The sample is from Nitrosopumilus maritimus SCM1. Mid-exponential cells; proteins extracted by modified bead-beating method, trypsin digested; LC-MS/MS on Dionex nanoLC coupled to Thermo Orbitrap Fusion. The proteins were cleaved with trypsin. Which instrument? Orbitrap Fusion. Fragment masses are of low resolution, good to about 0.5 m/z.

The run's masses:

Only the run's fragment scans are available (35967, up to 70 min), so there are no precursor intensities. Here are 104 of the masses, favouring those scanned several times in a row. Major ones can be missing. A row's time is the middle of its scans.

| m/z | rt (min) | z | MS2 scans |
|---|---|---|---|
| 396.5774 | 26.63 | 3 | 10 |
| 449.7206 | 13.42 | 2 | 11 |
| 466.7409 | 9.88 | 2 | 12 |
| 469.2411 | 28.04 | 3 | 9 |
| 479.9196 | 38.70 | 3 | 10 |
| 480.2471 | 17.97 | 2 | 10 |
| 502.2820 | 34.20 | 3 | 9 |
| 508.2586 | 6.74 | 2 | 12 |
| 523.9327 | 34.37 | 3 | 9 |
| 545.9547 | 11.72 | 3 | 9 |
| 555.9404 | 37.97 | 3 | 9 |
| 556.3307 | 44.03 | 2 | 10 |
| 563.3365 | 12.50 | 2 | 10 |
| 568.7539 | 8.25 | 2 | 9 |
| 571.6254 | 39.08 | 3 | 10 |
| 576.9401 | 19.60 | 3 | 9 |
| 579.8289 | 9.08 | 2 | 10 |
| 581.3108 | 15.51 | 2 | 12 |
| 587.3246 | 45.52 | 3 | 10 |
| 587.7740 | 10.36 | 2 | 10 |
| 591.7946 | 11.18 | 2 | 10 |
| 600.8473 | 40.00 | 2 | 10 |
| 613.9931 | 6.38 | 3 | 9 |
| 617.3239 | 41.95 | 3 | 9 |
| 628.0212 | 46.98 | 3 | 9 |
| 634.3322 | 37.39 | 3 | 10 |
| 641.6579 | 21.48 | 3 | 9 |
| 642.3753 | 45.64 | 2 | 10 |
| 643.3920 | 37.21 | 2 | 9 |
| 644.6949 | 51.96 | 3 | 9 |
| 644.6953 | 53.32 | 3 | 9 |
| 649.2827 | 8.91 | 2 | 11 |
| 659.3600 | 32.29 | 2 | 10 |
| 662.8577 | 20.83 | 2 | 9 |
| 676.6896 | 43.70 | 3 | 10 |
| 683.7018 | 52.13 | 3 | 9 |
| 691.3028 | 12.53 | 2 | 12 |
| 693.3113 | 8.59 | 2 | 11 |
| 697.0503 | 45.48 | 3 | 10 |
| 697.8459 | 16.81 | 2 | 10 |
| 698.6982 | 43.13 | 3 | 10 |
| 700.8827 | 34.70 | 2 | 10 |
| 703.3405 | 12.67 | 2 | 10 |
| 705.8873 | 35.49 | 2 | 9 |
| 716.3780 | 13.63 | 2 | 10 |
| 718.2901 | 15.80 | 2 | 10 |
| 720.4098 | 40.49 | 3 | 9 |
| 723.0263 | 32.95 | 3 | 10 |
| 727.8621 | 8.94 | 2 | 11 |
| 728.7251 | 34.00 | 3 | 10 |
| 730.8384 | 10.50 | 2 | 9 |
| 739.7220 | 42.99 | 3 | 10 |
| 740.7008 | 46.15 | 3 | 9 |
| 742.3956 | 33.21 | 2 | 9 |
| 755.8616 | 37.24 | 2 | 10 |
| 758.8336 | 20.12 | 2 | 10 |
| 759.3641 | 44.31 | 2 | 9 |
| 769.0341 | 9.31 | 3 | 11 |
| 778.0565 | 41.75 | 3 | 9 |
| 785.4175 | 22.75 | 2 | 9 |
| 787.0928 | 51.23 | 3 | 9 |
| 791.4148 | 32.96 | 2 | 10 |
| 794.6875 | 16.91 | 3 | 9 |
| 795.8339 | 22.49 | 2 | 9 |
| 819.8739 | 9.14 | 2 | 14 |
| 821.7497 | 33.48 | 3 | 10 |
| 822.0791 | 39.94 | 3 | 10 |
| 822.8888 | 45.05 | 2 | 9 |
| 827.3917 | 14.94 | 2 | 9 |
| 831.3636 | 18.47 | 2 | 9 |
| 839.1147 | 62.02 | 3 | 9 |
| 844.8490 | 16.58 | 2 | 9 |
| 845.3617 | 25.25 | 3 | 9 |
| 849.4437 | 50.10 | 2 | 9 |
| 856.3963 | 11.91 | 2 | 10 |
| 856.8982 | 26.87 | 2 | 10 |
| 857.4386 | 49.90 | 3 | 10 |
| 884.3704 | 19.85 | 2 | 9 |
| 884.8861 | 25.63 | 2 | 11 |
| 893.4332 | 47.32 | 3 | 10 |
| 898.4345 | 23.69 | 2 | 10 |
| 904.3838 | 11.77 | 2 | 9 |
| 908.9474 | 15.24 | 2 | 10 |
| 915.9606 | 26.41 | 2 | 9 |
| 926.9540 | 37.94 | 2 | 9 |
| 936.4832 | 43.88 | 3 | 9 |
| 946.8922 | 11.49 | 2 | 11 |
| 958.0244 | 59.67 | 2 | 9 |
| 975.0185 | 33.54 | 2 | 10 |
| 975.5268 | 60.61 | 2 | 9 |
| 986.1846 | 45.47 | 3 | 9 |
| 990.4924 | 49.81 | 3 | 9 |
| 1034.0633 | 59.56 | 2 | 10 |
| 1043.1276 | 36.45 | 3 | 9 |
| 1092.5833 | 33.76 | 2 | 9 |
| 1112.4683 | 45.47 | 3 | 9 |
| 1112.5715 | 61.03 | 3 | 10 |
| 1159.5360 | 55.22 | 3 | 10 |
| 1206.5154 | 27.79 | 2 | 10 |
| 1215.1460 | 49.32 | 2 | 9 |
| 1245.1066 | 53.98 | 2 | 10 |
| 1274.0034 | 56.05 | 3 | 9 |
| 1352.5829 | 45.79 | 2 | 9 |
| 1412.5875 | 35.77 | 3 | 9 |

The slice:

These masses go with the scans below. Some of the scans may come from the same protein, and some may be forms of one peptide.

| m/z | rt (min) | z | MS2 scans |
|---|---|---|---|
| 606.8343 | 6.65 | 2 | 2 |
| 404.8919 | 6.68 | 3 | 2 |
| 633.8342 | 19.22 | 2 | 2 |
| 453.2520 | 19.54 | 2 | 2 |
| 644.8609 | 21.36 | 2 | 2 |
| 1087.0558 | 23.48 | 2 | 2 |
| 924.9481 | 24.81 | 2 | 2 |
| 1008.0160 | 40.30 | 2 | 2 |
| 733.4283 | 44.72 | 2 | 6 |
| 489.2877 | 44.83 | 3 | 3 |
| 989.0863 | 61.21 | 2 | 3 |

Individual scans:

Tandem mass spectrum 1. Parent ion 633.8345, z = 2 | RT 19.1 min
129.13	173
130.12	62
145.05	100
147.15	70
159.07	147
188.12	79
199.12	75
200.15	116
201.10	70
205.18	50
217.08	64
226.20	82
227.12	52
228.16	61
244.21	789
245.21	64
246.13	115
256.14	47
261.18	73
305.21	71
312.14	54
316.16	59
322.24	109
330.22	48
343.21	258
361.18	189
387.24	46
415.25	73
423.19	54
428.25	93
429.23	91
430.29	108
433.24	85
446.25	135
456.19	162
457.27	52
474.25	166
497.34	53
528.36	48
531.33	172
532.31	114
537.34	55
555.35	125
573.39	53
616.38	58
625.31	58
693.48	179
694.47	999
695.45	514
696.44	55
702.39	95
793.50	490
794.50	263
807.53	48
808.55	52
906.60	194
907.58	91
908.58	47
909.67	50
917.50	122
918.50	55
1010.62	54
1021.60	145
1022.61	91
Plausible peptides:
  SGTDLVYTSVPK: firm
Protein: ADP-dependent (S)-NAD(P)H-hydrate dehydratase (nnrD, A9A498)
Fragment assignments: 694.47 (y6) | 244.21 (y2) | 695.45 (y6 iso1) | 793.50 (y7) | 794.50 (y7 iso1) | 343.21 (b4-H2O or y3) | 906.60 (y8) | 361.18 (b4) | 129.13 (y1-H2O) | 531.33 (y5) | 474.25 (b5) | 456.19 (b5-H2O) | 1021.60 (y9) | 446.25 (a5) | 555.35 (b6-H2O) | 246.13 (b3) | 430.29 (y4) | 145.05 (b2) | 1022.61 (y9 iso1) | 907.58 (y8 iso1) | 226.20 (y2-H2O) | 147.15 (y1) | 228.16 (b3-H2O) | 573.39 (b6)

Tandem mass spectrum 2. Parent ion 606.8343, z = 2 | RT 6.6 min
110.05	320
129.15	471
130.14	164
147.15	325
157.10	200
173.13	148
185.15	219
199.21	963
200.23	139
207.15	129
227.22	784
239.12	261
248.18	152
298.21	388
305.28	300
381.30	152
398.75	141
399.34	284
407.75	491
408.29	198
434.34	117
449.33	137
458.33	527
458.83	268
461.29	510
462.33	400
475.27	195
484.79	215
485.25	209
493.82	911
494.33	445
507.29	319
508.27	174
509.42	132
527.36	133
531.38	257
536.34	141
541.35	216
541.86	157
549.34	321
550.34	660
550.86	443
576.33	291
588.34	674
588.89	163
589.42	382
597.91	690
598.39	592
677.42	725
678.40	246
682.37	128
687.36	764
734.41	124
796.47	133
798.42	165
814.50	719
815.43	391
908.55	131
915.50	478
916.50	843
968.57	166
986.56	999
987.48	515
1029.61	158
Plausible peptides:
  LLATHTDGVGTK: firm
Protein: Phosphoribosylformylglycinamidine cyclo-ligase (purM, A9A265)
Fragment assignments: 986.56 (y10) | 199.21 (a2) | 493.82 (y10++) | 227.22 (b2) | 677.42 (y7) | 814.50 (y8) | 597.91 (prec-H2O++) | 550.34 (y11++) | 458.33 (y9++) | 987.48 (y10 iso1) | 461.29 (y5) | 407.75 (y8++) | 915.50 (y9) | 129.15 (y1-H2O) | 815.43 (y8 iso1) | 298.21 (b3) | 147.15 (y1) | 110.05 (H immonium) | 305.28 (y3) | 576.33 (y6) | 399.34 (b4) | 678.40 (y7 iso1) | 968.57 (y10-H2O) | 248.18 (y2) | 381.30 (b4-H2O) | 536.34 (b5) | 796.47 (y8-H2O) | 908.55 (b9) | 734.41 (b7-H2O)

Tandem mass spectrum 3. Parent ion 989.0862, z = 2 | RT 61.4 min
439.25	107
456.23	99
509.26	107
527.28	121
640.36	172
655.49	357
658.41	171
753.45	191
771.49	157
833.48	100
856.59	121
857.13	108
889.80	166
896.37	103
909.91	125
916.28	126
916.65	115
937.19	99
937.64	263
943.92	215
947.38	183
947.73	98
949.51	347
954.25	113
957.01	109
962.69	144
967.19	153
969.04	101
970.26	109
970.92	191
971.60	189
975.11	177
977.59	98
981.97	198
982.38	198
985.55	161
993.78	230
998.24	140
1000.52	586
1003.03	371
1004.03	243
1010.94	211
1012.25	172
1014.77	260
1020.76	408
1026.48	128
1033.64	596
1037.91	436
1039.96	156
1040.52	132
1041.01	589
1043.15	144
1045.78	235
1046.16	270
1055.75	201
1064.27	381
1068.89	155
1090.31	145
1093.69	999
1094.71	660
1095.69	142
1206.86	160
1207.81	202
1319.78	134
Plausible peptides:
  LSLDASALIPEVLPLLANK: good
Protein: ADP-dependent (S)-NAD(P)H-hydrate dehydratase (nnrD, A9A498)
Fragment assignments: 1093.69 (y10) | 1094.71 (y10 iso1) | 655.49 (y6) | 753.45 (b8-H2O) | 640.36 (b7-H2O) | 658.41 (b7) | 1206.86 (y11) | 771.49 (b8) | 1319.78 (y12)

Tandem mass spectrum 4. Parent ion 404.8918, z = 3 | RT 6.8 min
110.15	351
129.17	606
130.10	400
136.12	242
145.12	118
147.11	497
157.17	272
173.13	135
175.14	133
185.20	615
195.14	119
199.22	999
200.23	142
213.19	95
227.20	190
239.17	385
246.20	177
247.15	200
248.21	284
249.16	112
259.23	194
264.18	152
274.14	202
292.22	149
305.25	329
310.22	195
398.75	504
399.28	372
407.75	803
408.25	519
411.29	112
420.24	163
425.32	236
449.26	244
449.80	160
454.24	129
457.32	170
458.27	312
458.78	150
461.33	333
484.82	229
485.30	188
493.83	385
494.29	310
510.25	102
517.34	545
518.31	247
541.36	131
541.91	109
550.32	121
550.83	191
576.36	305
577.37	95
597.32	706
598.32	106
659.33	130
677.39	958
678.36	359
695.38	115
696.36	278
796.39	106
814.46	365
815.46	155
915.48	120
Same neutral mass as scan 2, at another charge and at about the same time. Shared peaks include that scan's y6, y7, y8, y8++, y9, y9++, y10++ and y11++.
Plausible peptides:
  LLATHTDGVGTK: firm
Protein: Phosphoribosylformylglycinamidine cyclo-ligase (purM, A9A265)
Fragment assignments: 199.22 (a2) | 677.39 (y7) | 407.75 (y8++) | 129.17 (y1-H2O) | 147.11 (y1) | 493.83 (y10++) | 814.46 (y8) | 678.36 (y7 iso1) | 110.15 (H immonium) | 461.33 (y5) | 305.25 (y3) | 458.27 (y9++) | 576.36 (y6) | 248.21 (y2) | 310.22 (b6-H2O++) | 227.20 (b2) | 815.46 (y8 iso1) | 550.32 (y11++) | 915.48 (y9) | 796.39 (y8-H2O) | 577.37 (y6 iso1)

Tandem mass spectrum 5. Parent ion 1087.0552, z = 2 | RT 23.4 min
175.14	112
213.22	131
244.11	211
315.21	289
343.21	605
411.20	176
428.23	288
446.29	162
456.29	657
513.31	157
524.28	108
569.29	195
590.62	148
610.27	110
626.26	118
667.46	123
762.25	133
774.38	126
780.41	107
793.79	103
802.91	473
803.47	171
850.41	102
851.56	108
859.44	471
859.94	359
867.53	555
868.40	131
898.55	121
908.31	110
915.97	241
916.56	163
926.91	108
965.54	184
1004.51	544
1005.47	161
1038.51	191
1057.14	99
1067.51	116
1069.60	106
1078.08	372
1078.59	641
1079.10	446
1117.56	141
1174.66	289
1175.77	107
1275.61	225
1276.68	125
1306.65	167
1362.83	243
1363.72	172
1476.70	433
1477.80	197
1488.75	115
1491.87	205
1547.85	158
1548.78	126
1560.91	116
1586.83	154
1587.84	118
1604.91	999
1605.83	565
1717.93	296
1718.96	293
Plausible peptides:
  AGDVIIGANSTGIHSNGYSLAR: firm
Protein: Phosphoribosylformylglycinamidine cyclo-ligase (purM, A9A265)
Fragment assignments: 1604.91 (y16) | 456.29 (b5) | 343.21 (b4) | 1605.83 (y16 iso1) | 867.53 (y8) | 1004.51 (y9) | 802.91 (y16++) | 859.44 (y17++) | 1476.70 (y14) | 1078.08 (prec-H2O++) | 1717.93 (y17) | 1718.96 (y17 iso1) | 1174.66 (y11) | 315.21 (a4) | 428.23 (a5 or y4-H2O) | 1362.83 (y13) | 915.97 (y18++) | 1275.61 (y12) | 244.11 (b3) | 1477.80 (y14 iso1) | 569.29 (b6) | 1038.51 (b12-H2O) | 965.54 (y19++) | 1363.72 (y13 iso1) | 1306.65 (b14) | 446.29 (y4) | 1005.47 (y9 iso1) | 1547.85 (y15) | 1586.83 (y16-H2O) | 1117.56 (y10) | 868.40 (y8 iso1) | 1548.78 (y15 iso1) | 1276.68 (y12 iso1) | 898.55 (b10) | 1587.84 (y16-H2O iso1) | 626.26 (b7) | 175.14 (y1) | 1175.77 (y11 iso1) | 780.41 (y7) | 850.41 (y8-NH3)

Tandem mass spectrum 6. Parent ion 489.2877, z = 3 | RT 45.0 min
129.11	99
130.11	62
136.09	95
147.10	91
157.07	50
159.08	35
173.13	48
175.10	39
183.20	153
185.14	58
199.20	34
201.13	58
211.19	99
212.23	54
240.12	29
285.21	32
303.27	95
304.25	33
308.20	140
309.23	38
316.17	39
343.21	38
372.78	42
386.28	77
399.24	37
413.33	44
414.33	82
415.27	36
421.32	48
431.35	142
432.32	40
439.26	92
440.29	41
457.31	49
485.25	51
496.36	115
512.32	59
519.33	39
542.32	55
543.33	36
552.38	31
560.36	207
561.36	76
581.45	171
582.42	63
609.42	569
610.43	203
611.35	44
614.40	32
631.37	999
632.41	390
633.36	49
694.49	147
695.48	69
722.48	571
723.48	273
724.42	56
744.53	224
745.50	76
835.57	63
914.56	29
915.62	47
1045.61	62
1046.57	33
Plausible peptides:
  IPPIMGLIAEQGVK: firm
Protein: Phosphoribosylformylglycinamidine cyclo-ligase (purM, A9A265)
Fragment assignments: 631.37 (y6) | 722.48 (b7) | 609.42 (b6) | 632.41 (y6 iso1) | 723.48 (b7 iso1) | 744.53 (y7) | 560.36 (y5) | 610.43 (b6 iso1) | 581.45 (a6) | 183.20 (a2) | 694.49 (a7) | 431.35 (y4) | 308.20 (b3) | 211.19 (b2) | 129.11 (y1-H2O) | 303.27 (y3) | 147.10 (y1) | 414.33 (y4-NH3) | 745.50 (y7 iso1) | 561.36 (y5 iso1) | 835.57 (b8) | 1045.61 (y10) | 542.32 (y5-H2O) | 421.32 (b4) | 413.33 (y4-H2O) | 372.78 (y7++) | 432.32 (y4 iso1) | 1046.57 (y10 iso1) | 614.40 (y6-NH3) | 285.21 (y3-H2O) | 552.38 (b5) | 914.56 (y9)

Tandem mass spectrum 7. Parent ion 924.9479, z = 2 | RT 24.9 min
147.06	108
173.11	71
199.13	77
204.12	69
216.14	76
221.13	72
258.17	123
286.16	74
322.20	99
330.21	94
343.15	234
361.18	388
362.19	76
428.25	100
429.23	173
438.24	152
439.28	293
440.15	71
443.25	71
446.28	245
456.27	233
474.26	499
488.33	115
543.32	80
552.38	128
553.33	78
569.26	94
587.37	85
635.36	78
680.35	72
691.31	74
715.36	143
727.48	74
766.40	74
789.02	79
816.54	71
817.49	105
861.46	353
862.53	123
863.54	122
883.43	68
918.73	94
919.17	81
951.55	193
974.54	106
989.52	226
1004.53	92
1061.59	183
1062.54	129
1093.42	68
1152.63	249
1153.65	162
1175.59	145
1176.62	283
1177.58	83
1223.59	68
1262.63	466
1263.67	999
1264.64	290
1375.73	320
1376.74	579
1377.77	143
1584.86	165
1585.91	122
Plausible peptides:
  GSTDIISNGSTTYLYEK: firm
Protein: ADP-dependent (S)-NAD(P)H-hydrate dehydratase (nnrD, A9A498)
Fragment assignments: 474.26 (b5) | 1262.63 (y11) | 361.18 (b4) | 1375.73 (y12) | 439.28 (y3) | 446.28 (a5) | 343.15 (b4-H2O) | 456.27 (b5-H2O) | 1061.59 (y9) | 1175.59 (y10) | 715.36 (y5) | 1062.54 (y9 iso1) | 552.38 (y4) | 258.17 (y2-H2O) | 147.06 (y1) | 817.49 (a9) | 569.26 (b6-H2O) | 1004.53 (y8) | 587.37 (b6) | 362.19 (b4 iso1) | 816.54 (y6) | 440.15 (y3 iso1)

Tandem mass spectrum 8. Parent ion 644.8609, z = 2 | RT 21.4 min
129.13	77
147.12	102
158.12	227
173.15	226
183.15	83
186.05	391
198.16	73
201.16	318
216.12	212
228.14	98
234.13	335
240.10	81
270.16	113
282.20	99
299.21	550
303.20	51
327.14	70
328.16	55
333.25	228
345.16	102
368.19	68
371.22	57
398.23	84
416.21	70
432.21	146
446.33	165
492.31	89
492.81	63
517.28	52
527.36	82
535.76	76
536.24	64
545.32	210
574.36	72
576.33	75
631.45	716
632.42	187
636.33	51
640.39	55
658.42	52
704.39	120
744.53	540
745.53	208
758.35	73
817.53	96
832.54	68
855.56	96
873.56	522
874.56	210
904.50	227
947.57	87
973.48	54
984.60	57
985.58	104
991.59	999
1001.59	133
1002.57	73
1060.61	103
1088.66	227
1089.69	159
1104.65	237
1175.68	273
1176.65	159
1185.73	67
Plausible peptides:
  ISSQEIGQIVSK: firm
Protein: Phosphoribosylformylglycinamidine cyclo-ligase (purM, A9A265)
Fragment assignments: 631.45 (y6) | 744.53 (y7) | 873.56 (y8) | 234.13 (y2) | 201.16 (b2) | 1175.68 (y11) | 333.25 (y3) | 1088.66 (y10) | 173.15 (a2) | 216.12 (y2-H2O) | 545.32 (b5) | 874.56 (y8 iso1) | 745.53 (y7 iso1) | 632.42 (y6 iso1) | 446.33 (y4) | 1089.69 (y10 iso1) | 1176.65 (y11 iso1) | 1001.59 (y9) | 270.16 (b3-H2O) | 147.12 (y1) | 855.56 (y8-H2O) | 492.31 (y9-H2O++) | 398.23 (b4-H2O) | 183.15 (b2-H2O) | 527.36 (b5-H2O) | 129.13 (y1-H2O) | 1002.57 (y9 iso1) | 574.36 (y5) | 416.21 (b4) | 984.60 (y9-NH3) | 640.39 (b6-H2O) | 517.28 (a5) | 658.42 (b6)

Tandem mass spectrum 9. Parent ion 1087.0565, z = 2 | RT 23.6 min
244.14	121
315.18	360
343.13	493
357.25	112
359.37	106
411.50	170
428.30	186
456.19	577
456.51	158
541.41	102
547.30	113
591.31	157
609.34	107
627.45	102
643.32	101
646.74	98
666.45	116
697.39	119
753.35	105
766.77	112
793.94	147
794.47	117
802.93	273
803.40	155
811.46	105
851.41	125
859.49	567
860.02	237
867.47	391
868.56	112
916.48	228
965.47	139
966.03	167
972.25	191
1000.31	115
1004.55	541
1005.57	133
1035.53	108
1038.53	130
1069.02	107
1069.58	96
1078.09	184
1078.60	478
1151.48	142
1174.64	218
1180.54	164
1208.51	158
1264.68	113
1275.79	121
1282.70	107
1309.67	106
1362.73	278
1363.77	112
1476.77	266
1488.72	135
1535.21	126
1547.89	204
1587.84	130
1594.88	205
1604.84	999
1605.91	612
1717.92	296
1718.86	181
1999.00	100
The same precursor as scan 5 and at about the same time. Recurring here: scan 5's y13, y14, y15, y16, y16++, y17, y17++ and y19++.
Plausible peptides:
  AGDVIIGANSTGIHSNGYSLAR: firm
Protein: Phosphoribosylformylglycinamidine cyclo-ligase (purM, A9A265)
Fragment assignments: 1604.84 (y16) | 1605.91 (y16 iso1) | 456.19 (b5) | 859.49 (y17++) | 1004.55 (y9) | 343.13 (b4) | 867.47 (y8) | 315.18 (a4) | 1717.92 (y17) | 1362.73 (y13) | 802.93 (y16++) | 1476.77 (y14) | 1174.64 (y11) | 1547.89 (y15) | 428.30 (a5 or y4-H2O) | 1078.09 (prec-H2O++) | 1718.86 (y17 iso1) | 591.31 (y5-H2O) | 793.94 (y16-H2O++) | 965.47 (y19++) | 1005.57 (y9 iso1) | 1038.53 (b12-H2O) | 1587.84 (y16-NH3) | 1275.79 (y12) | 244.14 (b3) | 697.39 (b8) | 794.47 (b9-NH3) | 666.45 (y6) | 1363.77 (y13 iso1) | 868.56 (y8 iso1) | 609.34 (y5) | 359.37 (y3) | 811.46 (b9) | 541.41 (a6) | 1999.00 (b21)

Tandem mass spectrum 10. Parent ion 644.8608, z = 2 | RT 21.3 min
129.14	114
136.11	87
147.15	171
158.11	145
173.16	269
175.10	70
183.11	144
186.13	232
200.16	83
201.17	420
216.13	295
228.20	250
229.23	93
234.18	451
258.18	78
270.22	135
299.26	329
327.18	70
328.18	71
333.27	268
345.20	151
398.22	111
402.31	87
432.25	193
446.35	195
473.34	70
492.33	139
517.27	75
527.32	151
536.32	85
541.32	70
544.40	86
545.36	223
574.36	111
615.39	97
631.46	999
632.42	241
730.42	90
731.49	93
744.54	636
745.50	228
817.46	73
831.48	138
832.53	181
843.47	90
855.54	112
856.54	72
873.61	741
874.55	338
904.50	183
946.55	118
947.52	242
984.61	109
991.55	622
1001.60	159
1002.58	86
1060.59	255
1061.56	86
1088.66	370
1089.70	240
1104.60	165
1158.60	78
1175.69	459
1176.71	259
Same precursor as scan 8 and at about the same time. The peaks in common include that scan's y4, y5, y6, y7, y8, y9, y10 and y11.
Plausible peptides:
  ISSQEIGQIVSK: firm
Protein: Phosphoribosylformylglycinamidine cyclo-ligase (purM, A9A265)
Fragment assignments: 631.46 (y6) | 873.61 (y8) | 744.54 (y7) | 1175.69 (y11) | 234.18 (y2) | 201.17 (b2) | 1088.66 (y10) | 874.55 (y8 iso1) | 173.16 (a2) | 333.27 (y3) | 1176.71 (y11 iso1) | 632.42 (y6 iso1) | 1089.70 (y10 iso1) | 745.50 (y7 iso1) | 545.36 (b5) | 446.35 (y4) | 147.15 (y1) | 1001.60 (y9) | 527.32 (b5-H2O) | 183.11 (b2-H2O) | 270.22 (b3-H2O) | 129.14 (y1-H2O) | 855.54 (y8-H2O) | 574.36 (y5) | 398.22 (b4-H2O) | 984.61 (y9-NH3) | 843.47 (b8) | 1002.58 (y9 iso1) | 1158.60 (y11-NH3) | 517.27 (a5)

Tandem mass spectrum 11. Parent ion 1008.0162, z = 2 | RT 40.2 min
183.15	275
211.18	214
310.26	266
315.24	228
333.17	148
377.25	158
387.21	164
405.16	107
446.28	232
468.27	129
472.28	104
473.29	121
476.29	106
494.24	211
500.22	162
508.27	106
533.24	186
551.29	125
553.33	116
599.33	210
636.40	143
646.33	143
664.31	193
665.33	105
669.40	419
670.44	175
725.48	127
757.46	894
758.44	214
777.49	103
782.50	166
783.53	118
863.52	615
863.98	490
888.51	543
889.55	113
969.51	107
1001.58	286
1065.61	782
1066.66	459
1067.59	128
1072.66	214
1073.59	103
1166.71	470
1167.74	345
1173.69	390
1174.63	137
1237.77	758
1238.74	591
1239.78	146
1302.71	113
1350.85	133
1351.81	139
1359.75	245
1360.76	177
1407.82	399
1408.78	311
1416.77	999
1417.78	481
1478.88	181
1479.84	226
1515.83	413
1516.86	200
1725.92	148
Plausible peptides:
  SAMPIVGGETAIMPDVIEGK: firm
Protein: Phosphoribosylformylglycinamidine cyclo-ligase (purM, A9A265)
Fragment assignments: 1416.77 (y14) | 757.46 (y7) | 863.52 (y17++) | 888.51 (y8) | 1417.78 (y14 iso1) | 1515.83 (y15) | 1173.69 (y11) | 1001.58 (y9) | 1359.75 (y13) | 446.28 (y4) | 315.24 (y3-H2O) | 1072.66 (y10) | 758.44 (y7 iso1) | 599.33 (b6) | 1516.86 (y15 iso1) | 1360.76 (y13 iso1) | 387.21 (b4) | 500.22 (b5) | 1725.92 (y17) | 333.17 (y3) | 1174.63 (y11 iso1) | 1302.71 (y12) | 889.55 (y8 iso1) | 472.28 (a5) | 1073.59 (y10 iso1)

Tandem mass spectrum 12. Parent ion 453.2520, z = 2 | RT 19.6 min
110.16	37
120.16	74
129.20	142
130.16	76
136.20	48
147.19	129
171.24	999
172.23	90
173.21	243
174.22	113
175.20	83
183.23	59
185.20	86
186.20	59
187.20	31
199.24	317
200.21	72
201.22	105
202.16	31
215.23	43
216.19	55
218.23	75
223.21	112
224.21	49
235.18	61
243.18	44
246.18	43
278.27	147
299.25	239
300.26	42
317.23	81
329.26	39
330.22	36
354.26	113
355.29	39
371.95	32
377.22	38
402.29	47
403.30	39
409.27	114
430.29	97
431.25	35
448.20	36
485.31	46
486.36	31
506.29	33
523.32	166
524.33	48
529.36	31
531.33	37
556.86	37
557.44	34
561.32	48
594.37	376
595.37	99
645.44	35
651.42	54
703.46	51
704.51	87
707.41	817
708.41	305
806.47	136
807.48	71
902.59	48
Plausible peptides:
  VVIANMMK: firm
Protein: Phosphoribosylformylglycinamidine cyclo-ligase (purM, A9A265)
Fragment assignments: 171.24 (a2) | 707.41 (y6) | 594.37 (y5) | 199.24 (b2) | 708.41 (y6 iso1) | 523.32 (y4) | 278.27 (y2) | 129.20 (y1-H2O) | 806.47 (y7) | 147.19 (y1) | 409.27 (y3) | 354.26 (y6++) | 595.37 (y5 iso1) | 807.48 (y7 iso1) | 524.33 (y4 iso1) | 506.29 (y4-NH3)

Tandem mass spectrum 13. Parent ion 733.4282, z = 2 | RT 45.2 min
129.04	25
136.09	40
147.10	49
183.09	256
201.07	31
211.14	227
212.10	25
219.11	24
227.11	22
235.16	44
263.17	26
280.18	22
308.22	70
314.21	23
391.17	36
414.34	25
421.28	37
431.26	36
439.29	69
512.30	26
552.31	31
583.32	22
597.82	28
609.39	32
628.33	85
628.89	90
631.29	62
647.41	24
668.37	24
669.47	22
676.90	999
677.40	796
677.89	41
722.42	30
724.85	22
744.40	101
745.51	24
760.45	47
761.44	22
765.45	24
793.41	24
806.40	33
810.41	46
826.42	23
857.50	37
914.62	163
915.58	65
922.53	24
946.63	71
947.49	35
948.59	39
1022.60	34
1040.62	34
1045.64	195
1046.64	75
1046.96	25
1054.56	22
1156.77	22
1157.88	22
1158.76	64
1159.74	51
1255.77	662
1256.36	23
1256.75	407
Same neutral mass as scan 6, at another charge and at about the same time. The peaks in common include scan 6's b6, b7, y1, y4, y6, y7, y9 and y10.
Plausible peptides:
  IPPIMGLIAEQGVK: firm
Protein: Phosphoribosylformylglycinamidine cyclo-ligase (purM, A9A265)
Fragment assignments: 676.90 (y13++) | 1255.77 (y12) | 183.09 (a2) | 211.14 (b2) | 1045.64 (y10) | 914.62 (y9) | 744.40 (y7) | 628.33 (y12++) | 1046.64 (y10 iso1) | 308.22 (b3) | 915.58 (y9 iso1) | 1158.76 (y11) | 631.29 (y6) | 1159.74 (y11 iso1) | 147.10 (y1) | 421.28 (b4) | 857.50 (y8) | 431.26 (y4) | 609.39 (b6) | 552.31 (b5) | 722.42 (b7) | 129.04 (y1-H2O) | 414.34 (y4-NH3) | 745.51 (y7 iso1) | 280.18 (a3)

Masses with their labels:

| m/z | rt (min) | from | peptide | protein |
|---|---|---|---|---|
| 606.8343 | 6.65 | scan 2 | LLATHTDGVGTK | purM |
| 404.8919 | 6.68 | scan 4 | LLATHTDGVGTK | purM |
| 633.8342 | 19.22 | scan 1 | SGTDLVYTSVPK | nnrD |
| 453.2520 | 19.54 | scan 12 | VVIANMMK | purM |
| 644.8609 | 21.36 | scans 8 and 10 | ISSQEIGQIVSK | purM |
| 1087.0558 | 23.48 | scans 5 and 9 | AGDVIIGANSTGIHSNGYSLAR | purM |
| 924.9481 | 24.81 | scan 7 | GSTDIISNGSTTYLYEK | nnrD |
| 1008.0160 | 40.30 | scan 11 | SAMPIVGGETAIMPDVIEGK | purM |
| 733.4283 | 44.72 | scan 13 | IPPIMGLIAEQGVK | purM |
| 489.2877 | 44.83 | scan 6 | IPPIMGLIAEQGVK | purM |
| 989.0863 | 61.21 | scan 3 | LSLDASALIPEVLPLLANK | nnrD |

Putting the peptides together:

- Scans 1, 3 and 7: 3 peptides of ADP-dependent (S)-NAD(P)H-hydrate dehydratase (nnrD, A9A498). These scans cover residues 53-64, 134-152 and 197-213 of its 287 residues.
- Scans 2, 4, 5, 6, 8, 9, 10, 11, 12 and 13: 6 peptides of Phosphoribosylformylglycinamidine cyclo-ligase (purM, A9A265). These scans cover residues 56-75, 130-149, 176-197, 270-283 and 318-329 of its 340 residues.